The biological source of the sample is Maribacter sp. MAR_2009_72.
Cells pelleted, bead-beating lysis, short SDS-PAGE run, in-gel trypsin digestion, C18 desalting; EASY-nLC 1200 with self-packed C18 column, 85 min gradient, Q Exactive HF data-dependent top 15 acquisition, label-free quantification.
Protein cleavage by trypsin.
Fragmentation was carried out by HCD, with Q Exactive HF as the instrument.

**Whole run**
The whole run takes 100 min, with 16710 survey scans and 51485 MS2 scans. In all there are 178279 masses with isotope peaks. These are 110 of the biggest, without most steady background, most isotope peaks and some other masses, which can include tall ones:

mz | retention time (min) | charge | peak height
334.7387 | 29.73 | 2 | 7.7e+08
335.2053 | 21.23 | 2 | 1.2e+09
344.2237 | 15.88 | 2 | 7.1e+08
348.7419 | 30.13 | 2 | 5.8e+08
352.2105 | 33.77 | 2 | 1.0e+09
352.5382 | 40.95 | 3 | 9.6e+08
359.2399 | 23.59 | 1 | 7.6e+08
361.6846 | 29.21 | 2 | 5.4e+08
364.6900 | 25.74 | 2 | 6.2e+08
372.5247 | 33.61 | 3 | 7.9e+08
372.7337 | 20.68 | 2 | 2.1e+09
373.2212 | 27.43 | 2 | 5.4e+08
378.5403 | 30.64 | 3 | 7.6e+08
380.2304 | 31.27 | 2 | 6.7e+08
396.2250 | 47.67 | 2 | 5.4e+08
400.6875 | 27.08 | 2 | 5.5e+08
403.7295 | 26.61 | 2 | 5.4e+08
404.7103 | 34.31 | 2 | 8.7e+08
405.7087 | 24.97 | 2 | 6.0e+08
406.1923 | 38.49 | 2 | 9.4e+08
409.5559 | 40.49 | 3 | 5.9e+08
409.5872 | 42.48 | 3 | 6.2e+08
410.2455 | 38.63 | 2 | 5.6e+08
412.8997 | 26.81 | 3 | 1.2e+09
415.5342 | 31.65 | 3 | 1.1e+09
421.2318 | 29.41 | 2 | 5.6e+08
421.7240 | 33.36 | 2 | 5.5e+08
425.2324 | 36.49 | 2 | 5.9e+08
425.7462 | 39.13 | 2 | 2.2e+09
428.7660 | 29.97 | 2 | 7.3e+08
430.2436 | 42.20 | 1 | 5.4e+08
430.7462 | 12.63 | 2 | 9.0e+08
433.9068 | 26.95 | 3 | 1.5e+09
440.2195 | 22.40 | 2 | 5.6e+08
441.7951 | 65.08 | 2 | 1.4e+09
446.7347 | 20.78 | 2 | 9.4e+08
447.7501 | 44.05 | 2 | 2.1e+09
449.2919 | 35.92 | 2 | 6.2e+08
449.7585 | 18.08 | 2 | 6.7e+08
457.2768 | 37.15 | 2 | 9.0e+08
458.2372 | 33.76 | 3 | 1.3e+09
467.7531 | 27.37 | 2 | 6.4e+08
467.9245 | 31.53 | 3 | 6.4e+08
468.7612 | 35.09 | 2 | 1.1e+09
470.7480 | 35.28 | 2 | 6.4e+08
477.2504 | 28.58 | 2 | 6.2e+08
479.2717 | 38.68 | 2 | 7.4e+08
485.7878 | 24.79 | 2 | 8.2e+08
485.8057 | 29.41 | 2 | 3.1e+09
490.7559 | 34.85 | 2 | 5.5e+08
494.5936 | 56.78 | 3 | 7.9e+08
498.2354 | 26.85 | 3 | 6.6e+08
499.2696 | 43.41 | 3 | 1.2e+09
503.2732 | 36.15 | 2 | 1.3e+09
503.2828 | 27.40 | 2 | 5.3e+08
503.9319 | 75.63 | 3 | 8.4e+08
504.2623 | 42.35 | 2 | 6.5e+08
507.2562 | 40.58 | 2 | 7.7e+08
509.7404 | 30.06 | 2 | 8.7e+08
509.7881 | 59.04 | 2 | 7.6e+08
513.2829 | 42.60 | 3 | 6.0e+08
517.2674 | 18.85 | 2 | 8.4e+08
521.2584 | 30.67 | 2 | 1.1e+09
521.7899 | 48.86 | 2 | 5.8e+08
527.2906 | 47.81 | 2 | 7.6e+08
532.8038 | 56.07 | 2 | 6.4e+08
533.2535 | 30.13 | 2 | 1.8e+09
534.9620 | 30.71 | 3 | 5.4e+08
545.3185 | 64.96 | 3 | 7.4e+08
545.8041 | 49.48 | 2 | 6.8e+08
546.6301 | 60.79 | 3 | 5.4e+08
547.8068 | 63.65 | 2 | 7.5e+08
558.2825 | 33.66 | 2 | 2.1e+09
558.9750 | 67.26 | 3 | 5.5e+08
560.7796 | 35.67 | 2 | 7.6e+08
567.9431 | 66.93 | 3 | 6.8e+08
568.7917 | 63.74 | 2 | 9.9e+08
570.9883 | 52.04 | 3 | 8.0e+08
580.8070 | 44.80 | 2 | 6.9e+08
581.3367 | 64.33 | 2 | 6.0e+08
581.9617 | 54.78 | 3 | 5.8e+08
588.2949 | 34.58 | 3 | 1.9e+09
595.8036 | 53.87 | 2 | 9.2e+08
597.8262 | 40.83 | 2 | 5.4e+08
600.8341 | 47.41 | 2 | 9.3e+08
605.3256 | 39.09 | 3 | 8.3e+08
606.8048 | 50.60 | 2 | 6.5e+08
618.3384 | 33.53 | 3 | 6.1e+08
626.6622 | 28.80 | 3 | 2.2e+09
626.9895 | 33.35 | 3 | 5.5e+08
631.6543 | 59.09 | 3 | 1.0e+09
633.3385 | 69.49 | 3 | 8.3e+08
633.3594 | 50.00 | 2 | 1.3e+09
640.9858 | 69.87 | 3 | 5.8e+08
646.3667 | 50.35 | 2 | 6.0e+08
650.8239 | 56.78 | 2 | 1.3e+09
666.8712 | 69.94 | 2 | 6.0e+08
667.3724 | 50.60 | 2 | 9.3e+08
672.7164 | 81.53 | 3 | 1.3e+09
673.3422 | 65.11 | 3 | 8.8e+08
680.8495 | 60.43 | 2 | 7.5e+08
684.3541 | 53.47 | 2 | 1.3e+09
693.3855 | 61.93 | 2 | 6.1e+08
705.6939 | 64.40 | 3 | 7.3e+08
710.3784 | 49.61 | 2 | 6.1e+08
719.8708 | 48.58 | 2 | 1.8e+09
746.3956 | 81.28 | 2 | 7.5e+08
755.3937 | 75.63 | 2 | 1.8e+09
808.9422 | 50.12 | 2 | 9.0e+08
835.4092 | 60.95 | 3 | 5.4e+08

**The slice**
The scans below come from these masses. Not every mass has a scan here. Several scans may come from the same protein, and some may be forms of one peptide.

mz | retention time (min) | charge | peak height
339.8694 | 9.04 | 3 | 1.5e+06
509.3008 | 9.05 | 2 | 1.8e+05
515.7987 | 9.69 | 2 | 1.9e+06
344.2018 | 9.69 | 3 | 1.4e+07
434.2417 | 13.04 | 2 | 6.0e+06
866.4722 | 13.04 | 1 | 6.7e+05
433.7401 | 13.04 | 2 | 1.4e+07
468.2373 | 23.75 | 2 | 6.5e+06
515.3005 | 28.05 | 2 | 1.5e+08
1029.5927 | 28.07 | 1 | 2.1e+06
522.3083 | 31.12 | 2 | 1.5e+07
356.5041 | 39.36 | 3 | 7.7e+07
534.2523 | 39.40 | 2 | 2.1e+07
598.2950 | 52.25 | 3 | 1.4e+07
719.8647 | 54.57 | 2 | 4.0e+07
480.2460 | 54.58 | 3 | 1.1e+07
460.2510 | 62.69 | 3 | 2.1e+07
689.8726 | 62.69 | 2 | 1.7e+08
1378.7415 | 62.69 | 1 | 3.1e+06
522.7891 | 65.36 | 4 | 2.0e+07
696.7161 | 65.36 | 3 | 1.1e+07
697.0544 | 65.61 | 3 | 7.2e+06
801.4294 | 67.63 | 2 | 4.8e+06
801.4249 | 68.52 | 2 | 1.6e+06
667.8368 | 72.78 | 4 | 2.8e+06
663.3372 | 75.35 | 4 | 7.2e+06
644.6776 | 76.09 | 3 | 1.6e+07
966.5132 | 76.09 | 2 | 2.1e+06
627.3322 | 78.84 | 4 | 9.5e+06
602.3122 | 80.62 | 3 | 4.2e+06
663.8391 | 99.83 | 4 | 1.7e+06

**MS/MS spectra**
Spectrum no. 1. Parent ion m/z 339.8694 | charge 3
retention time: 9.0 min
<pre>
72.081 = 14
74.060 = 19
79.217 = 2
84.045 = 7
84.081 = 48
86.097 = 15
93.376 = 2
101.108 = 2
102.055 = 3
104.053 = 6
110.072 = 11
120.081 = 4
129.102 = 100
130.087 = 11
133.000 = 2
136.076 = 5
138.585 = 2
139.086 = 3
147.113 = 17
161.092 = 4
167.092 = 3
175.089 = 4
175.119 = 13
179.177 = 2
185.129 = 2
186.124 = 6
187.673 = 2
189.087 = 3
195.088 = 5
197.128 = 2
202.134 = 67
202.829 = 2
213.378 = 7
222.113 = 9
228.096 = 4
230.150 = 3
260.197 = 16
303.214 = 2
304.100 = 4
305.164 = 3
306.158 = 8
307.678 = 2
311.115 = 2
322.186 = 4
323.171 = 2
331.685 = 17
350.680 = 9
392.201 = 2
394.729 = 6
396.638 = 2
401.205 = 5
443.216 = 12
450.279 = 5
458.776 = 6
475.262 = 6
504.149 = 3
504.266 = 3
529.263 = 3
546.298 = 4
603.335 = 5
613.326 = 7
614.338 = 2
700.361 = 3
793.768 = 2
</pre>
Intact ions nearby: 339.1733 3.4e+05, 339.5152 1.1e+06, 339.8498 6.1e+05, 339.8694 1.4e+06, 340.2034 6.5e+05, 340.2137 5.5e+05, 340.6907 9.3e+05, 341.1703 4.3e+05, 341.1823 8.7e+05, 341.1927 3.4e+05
Explained peaks:
mz,ion
72.08,V immonium
74.06,y1^2+
84.05,E-H2O immonium
84.08,K-NH3 immonium
86.10,L/I immonium
101.11,K immonium
102.06,E immonium
129.10,y1-H2O
130.09,y1-NH3
147.11,y1
230.15,b2
260.20,y2
394.73,y7^2+
458.78,y8^2+
504.27,y4
603.34,y5
Candidate: TKGKVEDLK
Assignment confidence: confident, 99%
Source protein: Glutamine--fructose-6-phosphate aminotransferase [isomerizing] (glmS, A0A1H4KDN1, Maribacter dokdonensis)

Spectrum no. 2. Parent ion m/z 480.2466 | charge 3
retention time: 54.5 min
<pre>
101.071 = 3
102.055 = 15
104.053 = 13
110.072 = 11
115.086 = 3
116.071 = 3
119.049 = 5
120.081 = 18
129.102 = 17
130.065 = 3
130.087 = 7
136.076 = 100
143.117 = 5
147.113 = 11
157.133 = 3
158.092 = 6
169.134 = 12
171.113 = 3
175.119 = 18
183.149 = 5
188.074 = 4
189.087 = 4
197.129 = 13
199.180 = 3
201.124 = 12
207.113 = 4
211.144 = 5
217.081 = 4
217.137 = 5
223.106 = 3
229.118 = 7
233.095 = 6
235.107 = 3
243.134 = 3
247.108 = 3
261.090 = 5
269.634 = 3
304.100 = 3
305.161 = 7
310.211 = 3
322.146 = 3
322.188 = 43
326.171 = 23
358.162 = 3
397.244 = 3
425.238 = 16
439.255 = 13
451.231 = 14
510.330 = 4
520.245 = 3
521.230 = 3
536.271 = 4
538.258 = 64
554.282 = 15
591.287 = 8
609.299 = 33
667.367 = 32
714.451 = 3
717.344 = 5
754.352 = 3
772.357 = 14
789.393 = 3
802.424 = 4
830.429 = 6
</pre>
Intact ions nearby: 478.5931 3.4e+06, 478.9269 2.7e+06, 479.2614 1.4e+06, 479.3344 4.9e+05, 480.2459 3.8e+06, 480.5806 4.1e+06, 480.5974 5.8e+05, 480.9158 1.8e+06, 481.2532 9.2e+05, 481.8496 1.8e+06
Explained peaks:
mz,ion
102.06,E immonium
120.08,F immonium
136.08,Y immonium
158.09,y1-NH3
169.13,internal PV-CO
175.12,y1
183.15,a2
189.09,internal SE-CO
197.13,internal PV
201.12,internal VE-CO
207.11,internal YA-CO
211.14,b2
217.08,internal SE
229.12,internal VE
235.11,internal YA
269.63,y4^2+
305.16,y2-NH3
310.21,b3
322.19,y2
326.17,internal PVE
358.16,internal EVE
425.24,internal PVEV
439.26,b4
451.23,y3
520.25,y4-H2O
521.23,y4-NH3
538.26,y4
554.28,internal PVEVE
591.29,y5-H2O
609.30,y5
667.37,b6
717.34,internal PVEVEY
754.35,y6-H2O
772.36,y6
830.43,b7
Candidate: IPVEVEYASEFR
Assignment confidence: confident, 99%
Source protein: Glutamine--fructose-6-phosphate aminotransferase [isomerizing] (glmS, A0A1H4KDN1, Maribacter dokdonensis)

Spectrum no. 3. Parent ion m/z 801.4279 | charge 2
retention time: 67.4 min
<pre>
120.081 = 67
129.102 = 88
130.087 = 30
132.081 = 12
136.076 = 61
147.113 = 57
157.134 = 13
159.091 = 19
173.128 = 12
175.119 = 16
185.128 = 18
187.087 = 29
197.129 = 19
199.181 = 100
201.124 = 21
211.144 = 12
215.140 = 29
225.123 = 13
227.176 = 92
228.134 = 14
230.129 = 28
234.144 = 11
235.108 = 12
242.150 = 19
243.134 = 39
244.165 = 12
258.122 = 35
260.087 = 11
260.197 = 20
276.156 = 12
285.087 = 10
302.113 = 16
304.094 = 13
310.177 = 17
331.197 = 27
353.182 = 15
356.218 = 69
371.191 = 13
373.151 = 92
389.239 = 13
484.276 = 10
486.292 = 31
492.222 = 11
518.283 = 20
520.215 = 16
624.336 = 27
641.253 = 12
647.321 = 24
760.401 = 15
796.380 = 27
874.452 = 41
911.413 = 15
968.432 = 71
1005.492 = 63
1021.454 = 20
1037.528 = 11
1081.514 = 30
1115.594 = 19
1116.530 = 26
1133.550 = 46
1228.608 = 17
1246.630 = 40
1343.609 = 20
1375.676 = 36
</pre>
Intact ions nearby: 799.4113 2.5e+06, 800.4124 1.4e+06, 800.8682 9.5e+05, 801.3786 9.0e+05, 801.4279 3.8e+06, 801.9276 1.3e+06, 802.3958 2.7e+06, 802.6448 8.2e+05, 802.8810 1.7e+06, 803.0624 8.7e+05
Explained peaks:
mz,ion
129.10,y1-H2O
130.09,y1-NH3
147.11,y1
199.18,a2
227.18,b2
276.16,y2
353.18,internal ELQ-H2O
356.22,b3
371.19,internal ELQ
389.24,y3
484.28,internal LELQ
518.28,y4
647.32,y5
760.40,y6
874.45,y7
1005.49,y8
1116.53,y9-NH3
1133.55,y9
1246.63,y10
1375.68,y11
Candidate: ILELQMNLEEIEK
Assignment confidence: confident, 99%
Source protein: Glutamine--fructose-6-phosphate aminotransferase [isomerizing] (glmS, A0A1H4KDN1, Maribacter dokdonensis)

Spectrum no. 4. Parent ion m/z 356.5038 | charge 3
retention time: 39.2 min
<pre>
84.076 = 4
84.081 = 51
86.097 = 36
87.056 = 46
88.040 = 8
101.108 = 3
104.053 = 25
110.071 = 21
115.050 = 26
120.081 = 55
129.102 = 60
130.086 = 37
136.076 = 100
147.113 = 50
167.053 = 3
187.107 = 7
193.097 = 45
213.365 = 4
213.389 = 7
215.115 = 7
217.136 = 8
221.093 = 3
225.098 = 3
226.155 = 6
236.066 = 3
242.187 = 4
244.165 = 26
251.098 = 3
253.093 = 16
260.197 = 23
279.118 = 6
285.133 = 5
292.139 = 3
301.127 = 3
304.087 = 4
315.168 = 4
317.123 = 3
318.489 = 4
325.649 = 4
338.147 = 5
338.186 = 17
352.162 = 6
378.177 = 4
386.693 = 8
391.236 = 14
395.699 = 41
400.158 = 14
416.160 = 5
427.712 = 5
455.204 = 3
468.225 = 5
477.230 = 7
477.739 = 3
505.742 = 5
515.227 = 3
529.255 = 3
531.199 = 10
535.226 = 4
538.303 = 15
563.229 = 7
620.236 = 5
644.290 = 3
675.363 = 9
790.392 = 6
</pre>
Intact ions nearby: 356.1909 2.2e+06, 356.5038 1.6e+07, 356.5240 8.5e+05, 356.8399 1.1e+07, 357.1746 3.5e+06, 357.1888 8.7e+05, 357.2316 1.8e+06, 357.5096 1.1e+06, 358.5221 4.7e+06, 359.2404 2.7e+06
Explained peaks:
mz,ion
84.08,K-NH3 immonium
86.10,L/I immonium
87.06,a2
88.04,D immonium
101.11,K immonium
104.05,M immonium
110.07,H immonium
115.05,b2
120.08,F immonium
129.10,y1-H2O
130.09,y1-NH3
136.08,Y immonium
147.11,y1
193.10,internal GY-CO
221.09,internal GY
225.10,internal DH-CO
242.19,y2-H2O
253.09,internal DH
260.20,y2
279.12,internal FM
285.13,internal HF
318.49,y7^3+
338.19,y5^2+
386.69,y6-H2O^2+
391.24,y3
395.70,y6^2+
400.16,internal DHF
468.23,y7-H2O^2+
477.23,y7^2+
505.74,y8^2+
529.26,internal HFML
531.20,internal DHFM
538.30,y4
675.36,y5
790.39,y6
Candidate: GGYDHFMLK
Assignment confidence: confident, 99%
Source protein: Glutamine--fructose-6-phosphate aminotransferase [isomerizing] (glmS, A0A1H4KDN1, Maribacter dokdonensis)

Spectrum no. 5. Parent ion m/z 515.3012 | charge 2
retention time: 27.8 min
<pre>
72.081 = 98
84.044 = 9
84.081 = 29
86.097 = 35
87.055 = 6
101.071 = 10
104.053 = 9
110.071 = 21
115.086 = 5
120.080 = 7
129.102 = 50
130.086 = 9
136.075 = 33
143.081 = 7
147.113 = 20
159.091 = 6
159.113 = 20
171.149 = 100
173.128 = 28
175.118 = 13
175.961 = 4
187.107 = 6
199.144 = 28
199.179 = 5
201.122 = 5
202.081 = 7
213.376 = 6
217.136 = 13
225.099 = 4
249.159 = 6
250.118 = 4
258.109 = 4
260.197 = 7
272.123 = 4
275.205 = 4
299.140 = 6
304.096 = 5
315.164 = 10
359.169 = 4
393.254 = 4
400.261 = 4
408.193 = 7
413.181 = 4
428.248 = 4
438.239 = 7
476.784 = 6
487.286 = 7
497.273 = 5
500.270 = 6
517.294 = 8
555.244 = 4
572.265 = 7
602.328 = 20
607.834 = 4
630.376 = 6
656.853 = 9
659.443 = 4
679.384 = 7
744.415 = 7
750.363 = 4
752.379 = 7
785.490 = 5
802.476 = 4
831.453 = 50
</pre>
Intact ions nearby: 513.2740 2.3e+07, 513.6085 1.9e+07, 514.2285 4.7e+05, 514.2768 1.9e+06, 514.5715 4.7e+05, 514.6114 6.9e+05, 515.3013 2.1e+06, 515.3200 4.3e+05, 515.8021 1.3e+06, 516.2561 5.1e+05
Explained peaks:
mz,ion
72.08,V immonium
84.04,E-H2O immonium
84.08,K-NH3 immonium
86.10,L/I immonium
87.06,N immonium
101.07,Q immonium
129.10,y1-H2O
130.09,y1-NH3
147.11,y1
159.11,internal VS-CO
171.15,a2
187.11,internal VS
199.14,b2
202.08,internal SN
258.11,internal QE
260.20,y2
315.16,internal SNI
500.27,y4-NH3
517.29,y4
630.38,y5
744.42,y6
752.38,b7-H2O
831.45,y7
Candidate: VVSNIQEIK
Assignment confidence: confident, 99%
Source protein: Glutamine--fructose-6-phosphate aminotransferase [isomerizing] (glmS, A0A1H4KDN1, Maribacter dokdonensis)

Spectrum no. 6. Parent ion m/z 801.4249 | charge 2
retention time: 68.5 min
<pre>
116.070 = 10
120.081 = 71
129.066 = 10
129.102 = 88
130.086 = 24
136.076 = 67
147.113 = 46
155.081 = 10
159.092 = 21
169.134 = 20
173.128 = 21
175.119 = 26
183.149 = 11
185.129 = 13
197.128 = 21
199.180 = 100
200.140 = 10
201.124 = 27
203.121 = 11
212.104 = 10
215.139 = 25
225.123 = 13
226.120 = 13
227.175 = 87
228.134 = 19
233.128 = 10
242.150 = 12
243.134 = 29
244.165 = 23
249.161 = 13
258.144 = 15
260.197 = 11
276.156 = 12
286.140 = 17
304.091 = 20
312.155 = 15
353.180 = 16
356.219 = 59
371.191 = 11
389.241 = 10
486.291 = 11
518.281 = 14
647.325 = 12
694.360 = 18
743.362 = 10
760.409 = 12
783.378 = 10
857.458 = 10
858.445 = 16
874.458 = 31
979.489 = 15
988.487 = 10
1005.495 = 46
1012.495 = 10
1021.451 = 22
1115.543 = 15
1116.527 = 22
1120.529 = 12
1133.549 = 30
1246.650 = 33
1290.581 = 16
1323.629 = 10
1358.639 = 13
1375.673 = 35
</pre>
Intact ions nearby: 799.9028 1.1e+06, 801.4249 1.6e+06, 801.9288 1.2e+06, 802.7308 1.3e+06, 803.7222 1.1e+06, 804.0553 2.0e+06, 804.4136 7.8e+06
Same precursor as scan 3. The peaks in common include that scan's y4, y5, y6, y7, y8, y9, y10 and y11.
Explained peaks:
mz,ion
129.10,y1-H2O
130.09,y1-NH3
147.11,y1
199.18,a2
200.14,internal NL-CO
215.14,internal LE-CO
225.12,internal LE-H2O
227.18,b2
228.13,internal NL
242.15,internal LQ
243.13,internal LE
258.14,y2-H2O
276.16,y2
353.18,internal ELQ-H2O
356.22,b3
371.19,internal ELQ
389.24,y3
518.28,y4
647.33,y5
760.41,y6
874.46,y7
1005.50,y8
1115.54,y9-H2O
1116.53,y9-NH3
1133.55,y9
1246.65,y10
1358.64,y11-NH3
1375.67,y11
Candidate: ILELQMNLEEIEK
Assignment confidence: confident, 99%
Source protein: Glutamine--fructose-6-phosphate aminotransferase [isomerizing] (glmS, A0A1H4KDN1, Maribacter dokdonensis)

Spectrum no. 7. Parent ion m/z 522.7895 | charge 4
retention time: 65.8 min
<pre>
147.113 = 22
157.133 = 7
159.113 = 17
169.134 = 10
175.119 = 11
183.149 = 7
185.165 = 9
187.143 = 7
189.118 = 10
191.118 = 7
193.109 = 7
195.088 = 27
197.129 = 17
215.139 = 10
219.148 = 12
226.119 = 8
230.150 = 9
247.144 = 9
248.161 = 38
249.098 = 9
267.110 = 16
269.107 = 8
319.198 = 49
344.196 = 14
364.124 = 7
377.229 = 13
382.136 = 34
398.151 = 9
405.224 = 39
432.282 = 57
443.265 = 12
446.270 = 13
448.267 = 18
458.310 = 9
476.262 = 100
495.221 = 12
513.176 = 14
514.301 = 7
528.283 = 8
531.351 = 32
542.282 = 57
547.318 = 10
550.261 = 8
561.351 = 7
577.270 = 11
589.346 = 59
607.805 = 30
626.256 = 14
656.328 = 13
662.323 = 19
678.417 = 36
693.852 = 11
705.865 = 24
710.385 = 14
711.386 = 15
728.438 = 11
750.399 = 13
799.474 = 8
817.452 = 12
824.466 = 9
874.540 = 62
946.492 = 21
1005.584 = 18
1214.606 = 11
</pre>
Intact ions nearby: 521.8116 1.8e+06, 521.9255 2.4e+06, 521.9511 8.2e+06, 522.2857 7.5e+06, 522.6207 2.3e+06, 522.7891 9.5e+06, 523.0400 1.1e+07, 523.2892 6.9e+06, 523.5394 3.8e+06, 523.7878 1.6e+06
Explained peaks:
mz,ion
147.11,y1
169.13,internal PV-CO
195.09,b2
197.13,internal PV
219.15,internal VF-CO
230.15,y2-H2O
247.14,internal VF
248.16,y2
249.10,internal EH-H2O
267.11,internal EH
269.11,internal HM
319.20,y3
344.20,internal PVF
364.12,internal DEH-H2O
377.23,a4
382.14,internal DEH
398.15,internal EHM
405.22,b4
432.28,y4
443.27,internal PVFV
448.27,a5
476.26,b5
495.22,internal IDEH
513.18,internal DEHM
531.35,y5
542.28,b10^2+
561.35,a6
589.35,b6
607.81,b11^2+
656.33,b12^2+
678.42,y6
693.85,y12^2+
705.87,b13^2+
750.40,y13^2+
817.45,b8
874.54,y8
946.49,b9
1005.58,y9
1214.61,b11
Candidate: HGPIALIDEHMPVFVIATK
Assignment confidence: confident, 99%
Source protein: Glutamine--fructose-6-phosphate aminotransferase [isomerizing] (glmS, A0A1H4KDN1, Maribacter dokdonensis)

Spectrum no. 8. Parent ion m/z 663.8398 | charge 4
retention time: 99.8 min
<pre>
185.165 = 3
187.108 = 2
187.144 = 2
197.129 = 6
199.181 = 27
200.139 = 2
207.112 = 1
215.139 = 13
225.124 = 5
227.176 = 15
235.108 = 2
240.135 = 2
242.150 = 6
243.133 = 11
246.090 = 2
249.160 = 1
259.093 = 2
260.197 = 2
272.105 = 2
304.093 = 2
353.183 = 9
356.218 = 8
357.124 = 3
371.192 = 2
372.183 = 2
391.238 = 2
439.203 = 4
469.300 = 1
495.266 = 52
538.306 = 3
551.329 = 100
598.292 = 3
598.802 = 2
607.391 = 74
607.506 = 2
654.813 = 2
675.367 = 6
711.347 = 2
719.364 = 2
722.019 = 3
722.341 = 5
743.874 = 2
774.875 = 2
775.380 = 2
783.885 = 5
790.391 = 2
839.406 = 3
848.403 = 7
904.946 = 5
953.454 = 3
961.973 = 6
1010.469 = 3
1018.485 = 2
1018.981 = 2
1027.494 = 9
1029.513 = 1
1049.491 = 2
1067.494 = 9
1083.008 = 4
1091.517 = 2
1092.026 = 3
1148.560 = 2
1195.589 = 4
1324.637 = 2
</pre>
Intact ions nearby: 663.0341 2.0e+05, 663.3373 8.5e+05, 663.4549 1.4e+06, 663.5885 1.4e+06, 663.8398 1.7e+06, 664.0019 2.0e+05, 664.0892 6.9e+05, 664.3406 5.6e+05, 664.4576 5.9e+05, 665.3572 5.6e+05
Explained peaks:
mz,ion
199.18,a2
227.18,b2
260.20,y2
353.18,internal ELQ-H2O
356.22,b3
371.19,internal ELQ
391.24,y3
469.30,b4
538.31,y4
598.29,y10^2+
675.37,y5
719.36,y12^2+
774.88,y13-H2O^2+
775.38,y13-NH3^2+
783.89,y13^2+
790.39,y6
839.41,y14-H2O^2+
848.40,y14^2+
904.95,y15^2+
953.45,y7
961.97,y16^2+
1010.47,y8
1018.49,y17-H2O^2+
1018.98,y17-NH3^2+
1027.49,y17^2+
1049.49,y9-H2O
1067.49,y9
1083.01,y18-NH3^2+
1091.52,y18^2+
1092.03,y18^2+ M+1
1195.59,y10
1324.64,y11
Candidate: ILELQMNLEEIEKGGYDHFMLK via the M+2 peak
Assignment confidence: confident, 99%
Source protein: Glutamine--fructose-6-phosphate aminotransferase [isomerizing] (glmS, A0A1H4KDN1, Maribacter dokdonensis)

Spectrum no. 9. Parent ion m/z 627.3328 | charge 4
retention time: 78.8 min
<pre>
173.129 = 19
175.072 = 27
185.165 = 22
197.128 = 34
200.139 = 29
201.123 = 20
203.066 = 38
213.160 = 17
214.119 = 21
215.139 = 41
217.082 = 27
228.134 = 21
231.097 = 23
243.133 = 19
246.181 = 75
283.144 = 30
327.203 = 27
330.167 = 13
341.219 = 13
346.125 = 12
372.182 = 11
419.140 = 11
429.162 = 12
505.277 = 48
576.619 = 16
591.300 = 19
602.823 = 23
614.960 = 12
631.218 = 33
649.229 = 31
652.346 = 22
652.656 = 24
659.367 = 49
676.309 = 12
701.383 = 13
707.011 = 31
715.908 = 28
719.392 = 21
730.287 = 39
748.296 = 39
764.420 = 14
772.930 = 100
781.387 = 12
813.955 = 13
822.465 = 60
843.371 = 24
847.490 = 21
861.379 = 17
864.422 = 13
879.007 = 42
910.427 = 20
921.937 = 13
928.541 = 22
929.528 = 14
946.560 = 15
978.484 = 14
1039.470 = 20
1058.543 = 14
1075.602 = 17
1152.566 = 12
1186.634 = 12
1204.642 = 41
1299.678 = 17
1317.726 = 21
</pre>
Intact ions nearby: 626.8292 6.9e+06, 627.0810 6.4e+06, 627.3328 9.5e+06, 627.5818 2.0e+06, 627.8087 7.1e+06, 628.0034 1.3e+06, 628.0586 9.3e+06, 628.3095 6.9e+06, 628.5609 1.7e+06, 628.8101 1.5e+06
Explained peaks:
mz,ion
175.07,a2
185.17,internal VL-CO
200.14,internal NL-CO
203.07,b2
213.16,internal VL
214.12,internal VN
215.14,internal IE-CO
217.08,internal DT
228.13,internal NL
231.10,internal TE
243.13,internal IE
246.18,y2
327.20,internal LVN
330.17,internal TEV
341.22,internal NLI
346.13,internal DTE
419.14,b4
591.30,y5
602.82,y10^2+
631.22,b6-H2O
649.23,b6
659.37,y11^2+
701.38,y6-H2O
715.91,y12^2+
719.39,y6
730.29,b7-H2O
748.30,b7
764.42,y13-NH3^2+
772.93,y13^2+
813.96,y14-NH3^2+
822.47,y14^2+
843.37,b8-H2O
847.49,y7
861.38,b8
879.01,y15^2+
928.54,y16^2+
929.53,y8-NH3
946.56,y8
1075.60,y9
1186.63,y10-H2O
1204.64,y10
1317.73,y11
Candidate: SDTDTEVLVNLIEEVKKTEDVK via the M+2 peak
Assignment confidence: confident, 99%
Source protein: Glutamine--fructose-6-phosphate aminotransferase [isomerizing] (glmS, A0A1H4KDN1, Maribacter dokdonensis)

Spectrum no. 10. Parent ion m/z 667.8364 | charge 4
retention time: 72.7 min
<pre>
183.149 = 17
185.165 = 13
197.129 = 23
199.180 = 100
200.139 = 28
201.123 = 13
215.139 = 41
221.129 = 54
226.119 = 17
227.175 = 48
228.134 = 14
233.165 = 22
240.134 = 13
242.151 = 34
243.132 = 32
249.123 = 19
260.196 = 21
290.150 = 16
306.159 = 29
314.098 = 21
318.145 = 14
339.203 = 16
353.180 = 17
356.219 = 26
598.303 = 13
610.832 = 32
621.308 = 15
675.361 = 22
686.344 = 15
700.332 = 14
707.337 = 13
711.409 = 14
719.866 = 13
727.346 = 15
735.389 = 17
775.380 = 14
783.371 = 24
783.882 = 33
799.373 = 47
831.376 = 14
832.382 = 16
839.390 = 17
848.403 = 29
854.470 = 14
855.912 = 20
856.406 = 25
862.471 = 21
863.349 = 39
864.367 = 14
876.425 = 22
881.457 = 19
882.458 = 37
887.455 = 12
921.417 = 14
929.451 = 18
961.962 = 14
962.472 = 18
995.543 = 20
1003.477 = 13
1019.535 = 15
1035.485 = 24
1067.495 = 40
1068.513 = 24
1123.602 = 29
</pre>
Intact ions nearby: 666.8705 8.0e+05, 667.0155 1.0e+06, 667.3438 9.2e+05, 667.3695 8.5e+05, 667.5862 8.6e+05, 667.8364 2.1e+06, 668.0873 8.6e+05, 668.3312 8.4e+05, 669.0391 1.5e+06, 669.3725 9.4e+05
Explained peaks:
mz,ion
199.18,a2
227.18,b2
260.20,y2
356.22,b3
598.30,y10^2+
675.36,y5
783.88,y13^2+
839.39,y14-H2O^2+
848.40,y14^2+
961.96,y16^2+
962.47,y16^2+ M+1
1035.49,y17^2+
1067.50,y9
Candidate: ILELQM[+15.9949]NLEEIEKGGYDHFMLK via the M+2 peak
Assignment confidence: probable, 85%
Source protein: Glutamine--fructose-6-phosphate aminotransferase [isomerizing] (glmS, A0A1H4KDN1, Maribacter dokdonensis)

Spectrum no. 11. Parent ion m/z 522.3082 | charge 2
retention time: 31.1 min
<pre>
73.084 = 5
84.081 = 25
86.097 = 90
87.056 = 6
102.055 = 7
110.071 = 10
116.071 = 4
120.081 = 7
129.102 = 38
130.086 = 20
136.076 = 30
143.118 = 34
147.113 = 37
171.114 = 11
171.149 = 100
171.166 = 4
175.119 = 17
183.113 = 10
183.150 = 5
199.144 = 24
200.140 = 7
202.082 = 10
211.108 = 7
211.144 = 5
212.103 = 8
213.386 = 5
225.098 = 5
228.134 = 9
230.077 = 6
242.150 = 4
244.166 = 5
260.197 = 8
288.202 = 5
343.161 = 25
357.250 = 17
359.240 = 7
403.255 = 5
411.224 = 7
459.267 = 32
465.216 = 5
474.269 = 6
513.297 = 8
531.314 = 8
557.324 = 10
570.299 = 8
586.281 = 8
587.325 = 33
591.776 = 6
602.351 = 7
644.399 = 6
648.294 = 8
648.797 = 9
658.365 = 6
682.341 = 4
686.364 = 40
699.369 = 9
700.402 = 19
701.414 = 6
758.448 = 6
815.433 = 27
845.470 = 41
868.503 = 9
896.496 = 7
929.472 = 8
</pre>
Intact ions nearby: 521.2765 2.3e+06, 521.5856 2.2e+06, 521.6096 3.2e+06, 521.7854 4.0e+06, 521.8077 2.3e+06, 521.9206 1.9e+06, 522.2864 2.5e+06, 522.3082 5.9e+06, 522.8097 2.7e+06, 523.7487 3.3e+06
Against scan 5, this peptide measures about 14.01 Da heavier. Shared peaks include that scan's b2, y1 and y2. Moved by the same mass: scan 5's y4 to 531.31, y5 to 644.40, y7 to 845.47.
Explained peaks:
mz,ion
84.08,K-NH3 immonium
86.10,L/I immonium
87.06,N immonium
129.10,y1-H2O
130.09,y1-NH3
147.11,y1
171.15,a2
199.14,b2
260.20,y2
403.26,y3
531.31,y4
644.40,y5
758.45,y6
845.47,y7
Candidate: VVSNIQE[+14.0157]IK
Assignment confidence: probable, 90%
Source protein: Glutamine--fructose-6-phosphate aminotransferase [isomerizing] (glmS, A0A1H4KDN1, Maribacter dokdonensis)

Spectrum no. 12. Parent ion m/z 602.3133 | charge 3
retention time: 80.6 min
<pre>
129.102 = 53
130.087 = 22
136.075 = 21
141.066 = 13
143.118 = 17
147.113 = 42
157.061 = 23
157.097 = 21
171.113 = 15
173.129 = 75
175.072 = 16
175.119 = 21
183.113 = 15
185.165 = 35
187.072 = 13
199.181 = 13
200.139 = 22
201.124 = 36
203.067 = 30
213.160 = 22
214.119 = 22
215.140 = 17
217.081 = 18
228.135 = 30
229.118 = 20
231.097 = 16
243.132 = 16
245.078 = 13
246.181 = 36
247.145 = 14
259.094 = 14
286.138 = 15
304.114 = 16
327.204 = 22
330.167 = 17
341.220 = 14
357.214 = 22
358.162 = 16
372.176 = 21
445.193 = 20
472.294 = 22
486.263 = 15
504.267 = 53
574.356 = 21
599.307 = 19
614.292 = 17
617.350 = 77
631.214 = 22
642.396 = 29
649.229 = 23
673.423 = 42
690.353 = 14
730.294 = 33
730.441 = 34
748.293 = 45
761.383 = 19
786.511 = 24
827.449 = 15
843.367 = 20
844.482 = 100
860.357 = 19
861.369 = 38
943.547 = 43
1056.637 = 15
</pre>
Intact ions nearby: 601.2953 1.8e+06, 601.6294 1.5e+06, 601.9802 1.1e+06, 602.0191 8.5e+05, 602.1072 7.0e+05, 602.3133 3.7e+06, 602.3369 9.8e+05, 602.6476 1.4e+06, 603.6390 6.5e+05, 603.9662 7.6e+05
Explained peaks:
mz,ion
129.10,y1-H2O
130.09,y1-NH3
147.11,y1
175.07,a2
185.17,internal VL-CO
200.14,internal NL-CO
201.12,internal EV-CO
203.07,b2
213.16,internal VL
214.12,internal VN
215.14,internal IE-CO
217.08,internal DT
228.14,internal NL
229.12,internal EV
231.10,internal TE
243.13,internal IE
246.18,y2
259.09,internal EE
304.11,b3
327.20,internal LVN
330.17,internal TEV
341.22,internal NLI
357.21,y3-H2O
358.16,internal EEV
372.18,internal IEE
445.19,internal DTEV
504.27,y4
617.35,y5
631.21,b6-H2O
649.23,b6
730.29,b7-H2O
730.44,y6
748.29,b7
827.45,y7-NH3
843.37,b8-H2O
844.48,y7
943.55,y8
1056.64,y9
Candidate: SDTDTEVLVNLIEEVK via the M+1 peak
Assignment confidence: confident, 99%
Source protein: Glutamine--fructose-6-phosphate aminotransferase [isomerizing] (glmS, A0A1H4KDN1, Maribacter dokdonensis)

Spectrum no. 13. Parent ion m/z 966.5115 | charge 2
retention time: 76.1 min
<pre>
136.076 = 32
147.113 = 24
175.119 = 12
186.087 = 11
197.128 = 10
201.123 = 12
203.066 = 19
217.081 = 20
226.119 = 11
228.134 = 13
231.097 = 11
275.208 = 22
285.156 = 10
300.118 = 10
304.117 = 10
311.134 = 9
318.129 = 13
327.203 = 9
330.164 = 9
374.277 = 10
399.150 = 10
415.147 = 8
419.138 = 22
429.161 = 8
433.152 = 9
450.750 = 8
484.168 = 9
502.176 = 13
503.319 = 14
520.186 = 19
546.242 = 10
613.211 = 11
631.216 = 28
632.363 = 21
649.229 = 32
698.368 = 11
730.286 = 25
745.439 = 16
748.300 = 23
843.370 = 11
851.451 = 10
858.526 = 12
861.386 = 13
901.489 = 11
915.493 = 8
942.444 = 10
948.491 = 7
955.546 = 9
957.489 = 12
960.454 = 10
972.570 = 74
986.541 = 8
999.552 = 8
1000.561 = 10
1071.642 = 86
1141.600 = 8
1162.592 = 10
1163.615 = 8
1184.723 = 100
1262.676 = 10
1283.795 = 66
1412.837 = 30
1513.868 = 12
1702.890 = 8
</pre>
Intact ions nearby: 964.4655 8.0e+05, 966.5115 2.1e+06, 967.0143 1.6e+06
Explained peaks:
mz,ion
147.11,y1
203.07,b2
217.08,internal DT
228.13,internal NL
231.10,internal TE
275.21,y2
300.12,internal TDT-H2O
304.12,b3
318.13,internal TDT
327.20,internal LVN
330.16,internal TEV
374.28,y3
419.14,b4
502.18,b5-H2O
503.32,y4
520.19,b5
631.22,b6-H2O
632.36,y5
649.23,b6
730.29,b7-H2O
745.44,y6
748.30,b7
843.37,b8-H2O
858.53,y7
861.39,b8
942.44,b9-H2O
955.55,y8-NH3
960.45,b9
972.57,y8
1071.64,y9
1184.72,y10
1283.80,y11
1412.84,y12
1513.87,y13
Candidate: SDTDTEVLVNLIEEVKK
Assignment confidence: confident, 99%
Source protein: Glutamine--fructose-6-phosphate aminotransferase [isomerizing] (glmS, A0A1H4KDN1, Maribacter dokdonensis)

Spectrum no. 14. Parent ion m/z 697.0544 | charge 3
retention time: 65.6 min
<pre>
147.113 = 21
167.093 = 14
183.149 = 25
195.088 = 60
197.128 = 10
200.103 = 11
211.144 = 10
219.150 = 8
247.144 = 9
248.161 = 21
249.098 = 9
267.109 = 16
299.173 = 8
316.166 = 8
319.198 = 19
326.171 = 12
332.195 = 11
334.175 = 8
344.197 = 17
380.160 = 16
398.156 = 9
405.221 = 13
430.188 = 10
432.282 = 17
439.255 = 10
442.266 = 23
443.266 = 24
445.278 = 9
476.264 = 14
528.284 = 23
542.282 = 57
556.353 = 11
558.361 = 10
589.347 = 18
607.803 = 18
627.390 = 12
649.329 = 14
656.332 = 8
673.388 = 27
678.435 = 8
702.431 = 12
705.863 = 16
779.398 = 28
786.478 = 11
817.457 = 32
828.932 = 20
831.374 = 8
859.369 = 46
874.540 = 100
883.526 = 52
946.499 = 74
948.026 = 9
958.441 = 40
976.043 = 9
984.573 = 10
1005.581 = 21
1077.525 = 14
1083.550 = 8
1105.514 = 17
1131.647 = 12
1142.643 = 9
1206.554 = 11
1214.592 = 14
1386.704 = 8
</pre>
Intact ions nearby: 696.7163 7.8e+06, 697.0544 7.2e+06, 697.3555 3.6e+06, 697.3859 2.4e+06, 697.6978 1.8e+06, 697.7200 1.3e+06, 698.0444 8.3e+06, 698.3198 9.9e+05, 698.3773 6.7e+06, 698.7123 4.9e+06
Explained peaks:
mz,ion
147.11,y1
167.09,a2
183.15,internal PI-CO
195.09,b2
197.13,internal PV
211.14,internal PI
219.15,internal VF-CO
247.14,internal VF
248.16,y2
249.10,internal EH-H2O
267.11,internal EH
319.20,y3
344.20,internal PVF
405.22,b4
432.28,y4
443.27,internal PVFV
476.26,b5
542.28,b10^2+
556.35,internal PVFVI
589.35,b6
607.80,b11^2+
627.39,internal PVFVIA
656.33,b12^2+
702.43,b7
705.86,b13^2+
779.40,b14^2+
817.46,b8
828.93,b15^2+
874.54,y8
946.50,b9
976.04,y18^2+
1005.58,y9
1083.55,b10
1142.64,y10
1214.59,b11
1386.70,y12
Candidate: HGPIALIDEHMPVFVIATK via the M+1 peak
Assignment confidence: confident, 99%
Source protein: Glutamine--fructose-6-phosphate aminotransferase [isomerizing] (glmS, A0A1H4KDN1, Maribacter dokdonensis)

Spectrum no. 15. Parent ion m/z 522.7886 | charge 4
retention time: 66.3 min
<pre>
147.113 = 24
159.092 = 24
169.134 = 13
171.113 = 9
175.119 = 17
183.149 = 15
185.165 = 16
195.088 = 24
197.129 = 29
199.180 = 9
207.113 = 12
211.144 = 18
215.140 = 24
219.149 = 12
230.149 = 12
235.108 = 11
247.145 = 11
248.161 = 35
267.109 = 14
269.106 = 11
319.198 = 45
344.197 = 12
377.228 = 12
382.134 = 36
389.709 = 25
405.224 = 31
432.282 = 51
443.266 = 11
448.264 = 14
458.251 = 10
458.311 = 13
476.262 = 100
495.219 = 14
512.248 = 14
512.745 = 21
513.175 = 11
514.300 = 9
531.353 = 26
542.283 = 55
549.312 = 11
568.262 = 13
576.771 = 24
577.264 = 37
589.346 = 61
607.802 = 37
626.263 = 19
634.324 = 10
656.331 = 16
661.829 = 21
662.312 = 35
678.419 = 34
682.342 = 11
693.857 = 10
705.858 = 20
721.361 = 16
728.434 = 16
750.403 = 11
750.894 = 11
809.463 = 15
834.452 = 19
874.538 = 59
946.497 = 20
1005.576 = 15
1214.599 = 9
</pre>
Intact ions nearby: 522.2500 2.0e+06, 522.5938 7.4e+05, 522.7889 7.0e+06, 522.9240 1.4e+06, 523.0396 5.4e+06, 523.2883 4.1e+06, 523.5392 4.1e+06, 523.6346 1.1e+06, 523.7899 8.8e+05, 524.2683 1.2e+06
The same precursor as scan 7. The peaks in common include that scan's y3, y4, y5, y6, y8, y9, y12^2+ and y13^2+.
Explained peaks:
mz,ion
147.11,y1
169.13,internal PV-CO
183.15,internal PI-CO
195.09,b2
197.13,internal PV
211.14,internal PI
219.15,internal VF-CO
230.15,y2-H2O
247.15,internal VF
248.16,y2
267.11,internal EH
269.11,internal HM
319.20,y3
344.20,internal PVF
377.23,a4
382.13,internal DEH
405.22,b4
432.28,y4
443.27,internal PVFV
448.26,a5
458.25,b5-H2O
476.26,b5
495.22,internal IDEH
513.18,internal DEHM
531.35,y5
542.28,b10^2+
589.35,b6
607.80,b11^2+
656.33,b12^2+
678.42,y6
693.86,y12^2+
705.86,b13^2+
750.40,y13^2+
874.54,y8
946.50,b9
1005.58,y9
1214.60,b11
Candidate: HGPIALIDEHMPVFVIATK
Assignment confidence: confident, 99%
Source protein: Glutamine--fructose-6-phosphate aminotransferase [isomerizing] (glmS, A0A1H4KDN1, Maribacter dokdonensis)

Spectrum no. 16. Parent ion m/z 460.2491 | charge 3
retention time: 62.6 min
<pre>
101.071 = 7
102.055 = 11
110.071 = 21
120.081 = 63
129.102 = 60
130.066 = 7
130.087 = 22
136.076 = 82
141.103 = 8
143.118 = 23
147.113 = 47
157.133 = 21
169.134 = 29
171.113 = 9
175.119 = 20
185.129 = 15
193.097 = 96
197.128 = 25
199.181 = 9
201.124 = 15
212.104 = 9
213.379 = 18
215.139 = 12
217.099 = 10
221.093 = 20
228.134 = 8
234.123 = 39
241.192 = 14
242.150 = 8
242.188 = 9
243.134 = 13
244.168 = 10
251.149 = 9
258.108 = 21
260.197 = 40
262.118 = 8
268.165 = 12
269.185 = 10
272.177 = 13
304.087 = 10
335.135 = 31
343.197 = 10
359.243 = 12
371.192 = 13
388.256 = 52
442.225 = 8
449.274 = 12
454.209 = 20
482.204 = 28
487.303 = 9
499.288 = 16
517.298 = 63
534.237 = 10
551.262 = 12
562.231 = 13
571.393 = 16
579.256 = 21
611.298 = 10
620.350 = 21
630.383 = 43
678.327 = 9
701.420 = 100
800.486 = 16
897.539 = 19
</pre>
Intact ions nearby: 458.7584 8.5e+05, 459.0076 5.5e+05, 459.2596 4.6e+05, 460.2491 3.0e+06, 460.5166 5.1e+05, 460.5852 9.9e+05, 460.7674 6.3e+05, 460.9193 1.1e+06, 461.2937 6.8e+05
Explained peaks:
mz,ion
102.06,E immonium
120.08,F immonium
129.10,y1-H2O
130.09,y1-NH3
136.08,Y immonium
143.12,internal VA-CO
147.11,y1
157.13,internal AL-CO
169.13,internal PV-CO
171.11,internal VA
185.13,internal AL
193.10,a2
197.13,internal PV
215.14,internal LE-CO
221.09,b2
234.12,internal NF-CO
242.15,internal GAL
242.19,y2-H2O
243.13,internal LE
258.11,internal EGA
260.20,y2
262.12,internal NF
268.17,internal PVA
335.14,b3
371.19,internal ALEG
388.26,y4
449.27,y9^2+
454.21,a4
482.20,b4
499.29,y5-H2O
517.30,y5
551.26,a5
562.23,b5-NH3
579.26,b5
630.38,y6
678.33,b6
701.42,y7
800.49,y8
897.54,y9
Candidate: GYNFPVALEGALK
Assignment confidence: confident, 99%
Source protein: Glutamine--fructose-6-phosphate aminotransferase [isomerizing] (glmS, A0A1H4KDN1, Maribacter dokdonensis)

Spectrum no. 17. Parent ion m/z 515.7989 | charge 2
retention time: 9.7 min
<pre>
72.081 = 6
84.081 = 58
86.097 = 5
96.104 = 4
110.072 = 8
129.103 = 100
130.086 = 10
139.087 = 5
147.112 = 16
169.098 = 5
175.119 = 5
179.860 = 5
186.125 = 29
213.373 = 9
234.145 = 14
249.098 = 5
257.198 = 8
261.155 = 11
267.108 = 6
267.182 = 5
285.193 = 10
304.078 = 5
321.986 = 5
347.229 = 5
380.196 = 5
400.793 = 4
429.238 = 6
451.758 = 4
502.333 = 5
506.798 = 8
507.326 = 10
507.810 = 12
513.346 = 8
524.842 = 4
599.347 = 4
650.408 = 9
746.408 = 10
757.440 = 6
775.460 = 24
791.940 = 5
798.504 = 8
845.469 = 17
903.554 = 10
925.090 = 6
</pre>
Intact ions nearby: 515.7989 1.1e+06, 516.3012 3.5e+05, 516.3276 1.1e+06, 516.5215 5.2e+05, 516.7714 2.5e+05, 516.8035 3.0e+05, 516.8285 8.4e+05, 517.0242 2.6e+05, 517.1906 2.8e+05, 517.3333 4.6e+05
Explained peaks:
mz,ion
72.08,V immonium
84.08,K-NH3 immonium
86.10,L/I immonium
129.10,y1-H2O
130.09,y1-NH3
147.11,y1
169.10,b2-NH3
186.13,b2
257.20,a3
261.16,y2
267.18,b3-H2O
285.19,b3
502.33,y4
599.35,y5-H2O
746.41,y6
845.47,y7
Candidate: GKVEDLKNK
Assignment confidence: confident, 99%
Source protein: Glutamine--fructose-6-phosphate aminotransferase [isomerizing] (glmS, A0A1H4KDN1, Maribacter dokdonensis)

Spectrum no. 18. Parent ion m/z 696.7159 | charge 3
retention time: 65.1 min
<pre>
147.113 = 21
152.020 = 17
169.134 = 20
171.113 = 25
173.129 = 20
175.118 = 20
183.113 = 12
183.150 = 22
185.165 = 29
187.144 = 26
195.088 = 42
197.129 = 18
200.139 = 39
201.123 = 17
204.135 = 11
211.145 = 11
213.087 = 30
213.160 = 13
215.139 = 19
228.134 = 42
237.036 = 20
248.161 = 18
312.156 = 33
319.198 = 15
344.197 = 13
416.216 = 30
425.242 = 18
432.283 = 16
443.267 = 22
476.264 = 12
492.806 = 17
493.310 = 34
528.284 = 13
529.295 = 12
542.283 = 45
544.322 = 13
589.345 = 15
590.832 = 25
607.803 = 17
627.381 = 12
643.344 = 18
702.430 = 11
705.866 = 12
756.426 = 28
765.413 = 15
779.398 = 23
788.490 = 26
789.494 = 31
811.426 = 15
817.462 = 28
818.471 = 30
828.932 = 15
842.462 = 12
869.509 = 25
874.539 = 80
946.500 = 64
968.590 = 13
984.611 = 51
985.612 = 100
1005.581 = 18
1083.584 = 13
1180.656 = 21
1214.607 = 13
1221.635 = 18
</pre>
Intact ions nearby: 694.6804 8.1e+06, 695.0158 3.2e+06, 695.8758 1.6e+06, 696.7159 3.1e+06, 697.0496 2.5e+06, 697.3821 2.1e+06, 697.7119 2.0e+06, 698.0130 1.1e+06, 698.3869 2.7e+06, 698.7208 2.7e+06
Same neutral mass as scan 15, at another charge. Recurring here: that scan's b11^2+, b13^2+, y1, y2, y3, y4, y8 and y9.
Explained peaks:
mz,ion
147.11,y1
195.09,b2
248.16,y2
319.20,y3
344.20,internal PVF
432.28,y4
443.27,internal PVFV
476.26,b5
542.28,b10^2+
589.35,b6
607.80,b11^2+
702.43,b7
705.87,b13^2+
779.40,b14^2+
817.46,b8
828.93,b15^2+
842.46,y15^2+
874.54,y8
946.50,b9
1005.58,y9
1214.61,b11
Candidate: HGPIALIDEHMPVFVIATK
Assignment confidence: confident, 99%
Source protein: Glutamine--fructose-6-phosphate aminotransferase [isomerizing] (glmS, A0A1H4KDN1, Maribacter dokdonensis)

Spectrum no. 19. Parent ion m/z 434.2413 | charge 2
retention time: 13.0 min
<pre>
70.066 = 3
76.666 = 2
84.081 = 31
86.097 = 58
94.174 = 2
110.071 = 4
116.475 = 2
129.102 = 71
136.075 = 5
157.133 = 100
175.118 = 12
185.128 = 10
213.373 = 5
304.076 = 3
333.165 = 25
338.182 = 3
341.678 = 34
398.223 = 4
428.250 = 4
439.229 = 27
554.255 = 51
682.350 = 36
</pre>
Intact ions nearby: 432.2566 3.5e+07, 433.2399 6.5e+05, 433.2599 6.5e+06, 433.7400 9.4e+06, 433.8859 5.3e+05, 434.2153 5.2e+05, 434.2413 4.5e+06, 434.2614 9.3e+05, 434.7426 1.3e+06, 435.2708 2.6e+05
Explained peaks:
mz,ion
84.08,K-NH3 immonium
86.10,L/I immonium
136.08,Y immonium
157.13,a2
175.12,y1
185.13,b2
333.17,y5-NH3^2+
338.18,y2
341.68,y5^2+
398.22,y6^2+
428.25,b4
439.23,y3
554.26,y4
682.35,y5
Candidate: AIKDTYR via the M+1 peak
Assignment confidence: confident, 99%
Source protein: Glutamine--fructose-6-phosphate aminotransferase [isomerizing] (glmS, A0A1H4KDN1, Maribacter dokdonensis)

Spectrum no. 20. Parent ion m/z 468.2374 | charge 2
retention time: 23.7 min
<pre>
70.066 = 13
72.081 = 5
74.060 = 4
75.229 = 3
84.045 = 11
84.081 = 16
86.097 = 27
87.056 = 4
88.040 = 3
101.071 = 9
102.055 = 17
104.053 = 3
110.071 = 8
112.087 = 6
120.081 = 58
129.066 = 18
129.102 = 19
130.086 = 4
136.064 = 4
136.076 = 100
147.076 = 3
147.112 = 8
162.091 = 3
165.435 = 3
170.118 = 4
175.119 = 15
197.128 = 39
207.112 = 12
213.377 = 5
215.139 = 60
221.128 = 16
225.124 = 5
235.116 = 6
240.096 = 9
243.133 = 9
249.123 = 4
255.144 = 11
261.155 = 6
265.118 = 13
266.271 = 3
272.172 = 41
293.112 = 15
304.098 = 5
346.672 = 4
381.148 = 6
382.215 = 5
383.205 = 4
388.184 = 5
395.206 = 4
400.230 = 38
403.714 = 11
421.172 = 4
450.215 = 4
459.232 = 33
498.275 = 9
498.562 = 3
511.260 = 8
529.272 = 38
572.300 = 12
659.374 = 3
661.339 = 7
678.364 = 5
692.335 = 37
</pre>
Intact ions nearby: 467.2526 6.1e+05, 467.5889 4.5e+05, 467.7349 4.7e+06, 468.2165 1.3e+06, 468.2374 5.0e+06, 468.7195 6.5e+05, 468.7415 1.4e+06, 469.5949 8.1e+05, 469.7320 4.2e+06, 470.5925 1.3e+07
Explained peaks:
mz,ion
70.07,P immonium
84.05,E-H2O immonium
86.10,L/I immonium
101.07,Q immonium
102.06,a1
112.09,R-NH3 immonium
136.08,Y immonium
175.12,y1
215.14,a2
225.12,b2-H2O
243.13,b2
255.14,y2-NH3
265.12,internal YE-CO
272.17,y2
293.11,internal YE
346.67,y5^2+
383.21,y3-NH3
388.18,b3-H2O
400.23,y3
421.17,internal YEQ
511.26,y4-H2O
529.27,y4
692.34,y5
Candidate: EIYEQPR via the M+1 peak
Assignment confidence: confident, 99%
Source protein: Glutamine--fructose-6-phosphate aminotransferase [isomerizing] (glmS, A0A1H4KDN1, Maribacter dokdonensis)

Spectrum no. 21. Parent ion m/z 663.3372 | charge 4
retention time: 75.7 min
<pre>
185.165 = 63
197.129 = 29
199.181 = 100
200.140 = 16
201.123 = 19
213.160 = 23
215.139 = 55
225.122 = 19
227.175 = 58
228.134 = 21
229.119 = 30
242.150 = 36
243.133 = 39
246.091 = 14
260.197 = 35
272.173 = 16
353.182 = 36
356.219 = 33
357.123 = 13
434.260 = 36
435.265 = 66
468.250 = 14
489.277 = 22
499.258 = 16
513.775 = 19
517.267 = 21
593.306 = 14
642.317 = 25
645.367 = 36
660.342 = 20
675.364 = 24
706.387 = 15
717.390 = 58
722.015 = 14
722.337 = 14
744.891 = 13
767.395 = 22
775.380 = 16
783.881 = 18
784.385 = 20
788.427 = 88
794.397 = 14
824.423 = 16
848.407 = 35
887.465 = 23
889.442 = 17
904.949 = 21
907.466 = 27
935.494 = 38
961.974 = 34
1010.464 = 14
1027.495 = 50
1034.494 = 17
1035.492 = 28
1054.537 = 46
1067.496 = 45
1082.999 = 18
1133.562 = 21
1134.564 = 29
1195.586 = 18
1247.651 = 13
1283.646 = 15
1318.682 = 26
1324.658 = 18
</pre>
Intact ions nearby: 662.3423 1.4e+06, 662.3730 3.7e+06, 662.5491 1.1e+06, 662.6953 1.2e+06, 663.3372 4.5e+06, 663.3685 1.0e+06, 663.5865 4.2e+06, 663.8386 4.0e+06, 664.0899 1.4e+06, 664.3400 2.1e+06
Against scan 3, the neutral mass is about 1048.48 Da heavier. Recurring here: that scan's b2 and b3. Shifted by that mass: that scan's y1 to 1195.59 (y10 here).
Explained peaks:
mz,ion
199.18,a2
227.18,b2
260.20,y2
356.22,b3
675.36,y5
775.38,y13-NH3^2+
783.88,y13^2+
784.39,y13^2+ M+1
824.42,b7-H2O
848.41,y14^2+
904.95,y15^2+
961.97,y16^2+
1010.46,y8
1027.50,y17^2+
1067.50,y9
1083.00,y18-NH3^2+
1195.59,y10
Candidate: ILELQMNLEEIEKGGYDHFMLK
Assignment confidence: confident, 99%
Source protein: Glutamine--fructose-6-phosphate aminotransferase [isomerizing] (glmS, A0A1H4KDN1, Maribacter dokdonensis)

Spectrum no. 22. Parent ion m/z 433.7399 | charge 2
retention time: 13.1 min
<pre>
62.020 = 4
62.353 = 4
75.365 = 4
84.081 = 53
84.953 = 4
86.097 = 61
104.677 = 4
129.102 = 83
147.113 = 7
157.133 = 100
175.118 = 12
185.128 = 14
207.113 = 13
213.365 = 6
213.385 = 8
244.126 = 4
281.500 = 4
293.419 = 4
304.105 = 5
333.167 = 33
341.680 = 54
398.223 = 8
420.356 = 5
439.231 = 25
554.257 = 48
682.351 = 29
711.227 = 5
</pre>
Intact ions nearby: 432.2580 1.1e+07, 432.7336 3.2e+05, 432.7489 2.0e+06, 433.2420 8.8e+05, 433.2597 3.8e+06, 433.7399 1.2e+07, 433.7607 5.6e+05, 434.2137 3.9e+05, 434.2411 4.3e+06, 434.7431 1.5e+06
Explained peaks:
mz,ion
84.08,K-NH3 immonium
86.10,L/I immonium
157.13,a2
175.12,y1
185.13,b2
333.17,y5-NH3^2+
341.68,y5^2+
398.22,y6^2+
439.23,y3
554.26,y4
682.35,y5
Candidate: AIKDTYR
Assignment confidence: probable, 85%
Source protein: Glutamine--fructose-6-phosphate aminotransferase [isomerizing] (glmS, A0A1H4KDN1, Maribacter dokdonensis)

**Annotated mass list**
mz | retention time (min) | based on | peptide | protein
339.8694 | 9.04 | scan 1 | TKGKVEDLK | glmS
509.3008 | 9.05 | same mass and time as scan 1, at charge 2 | TKGKVEDLK | glmS
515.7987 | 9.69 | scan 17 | GKVEDLKNK | glmS
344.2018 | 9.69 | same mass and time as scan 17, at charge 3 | GKVEDLKNK | glmS
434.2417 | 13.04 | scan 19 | AIKDTYR via the M+1 peak | glmS
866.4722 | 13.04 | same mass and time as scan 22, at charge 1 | AIKDTYR | glmS
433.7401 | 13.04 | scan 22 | AIKDTYR | glmS
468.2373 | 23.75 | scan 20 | EIYEQPR via the M+1 peak | glmS
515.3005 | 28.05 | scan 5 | VVSNIQEIK | glmS
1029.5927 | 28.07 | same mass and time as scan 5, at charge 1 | VVSNIQEIK | glmS
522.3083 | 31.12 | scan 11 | VVSNIQE[+14.0157]IK | glmS
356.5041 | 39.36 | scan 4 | GGYDHFMLK | glmS
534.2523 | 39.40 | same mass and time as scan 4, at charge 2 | GGYDHFMLK | glmS
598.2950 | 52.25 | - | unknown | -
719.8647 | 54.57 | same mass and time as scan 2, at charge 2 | IPVEVEYASEFR | glmS
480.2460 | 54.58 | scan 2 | IPVEVEYASEFR | glmS
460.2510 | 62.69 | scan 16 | GYNFPVALEGALK | glmS
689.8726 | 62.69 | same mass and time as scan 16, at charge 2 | GYNFPVALEGALK | glmS
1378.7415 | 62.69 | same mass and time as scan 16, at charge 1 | GYNFPVALEGALK | glmS
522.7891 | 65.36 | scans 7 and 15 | HGPIALIDEHMPVFVIATK | glmS
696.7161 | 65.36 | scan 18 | HGPIALIDEHMPVFVIATK | glmS
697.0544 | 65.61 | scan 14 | HGPIALIDEHMPVFVIATK via the M+1 peak | glmS
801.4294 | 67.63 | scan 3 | ILELQMNLEEIEK | glmS
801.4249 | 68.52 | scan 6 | ILELQMNLEEIEK | glmS
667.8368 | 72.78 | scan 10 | ILELQM[+15.9949]NLEEIEKGGYDHFMLK via the M+2 peak | glmS
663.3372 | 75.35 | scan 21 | ILELQMNLEEIEKGGYDHFMLK | glmS
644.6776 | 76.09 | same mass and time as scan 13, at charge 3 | SDTDTEVLVNLIEEVKK | glmS
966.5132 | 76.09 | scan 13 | SDTDTEVLVNLIEEVKK | glmS
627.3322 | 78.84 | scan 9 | SDTDTEVLVNLIEEVKKTEDVK via the M+2 peak | glmS
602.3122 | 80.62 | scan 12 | SDTDTEVLVNLIEEVK via the M+1 peak | glmS
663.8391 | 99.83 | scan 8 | ILELQMNLEEIEKGGYDHFMLK via the M+2 peak | glmS

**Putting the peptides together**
- Scans 1, 2, 3, 4, 5, 6, 7, 8, 9, 10, 11, 12, 13, 14, 15, 16, 17, 18, 19, 20, 21 and 22: 14 peptides of Glutamine--fructose-6-phosphate aminotransferase [isomerizing] (glmS, A0A1H4KDN1, Maribacter dokdonensis). These scans cover residues 47-57, 122-143, 238-273, 326-337, 479-491, 510-528 and 535-543 of its 614 residues.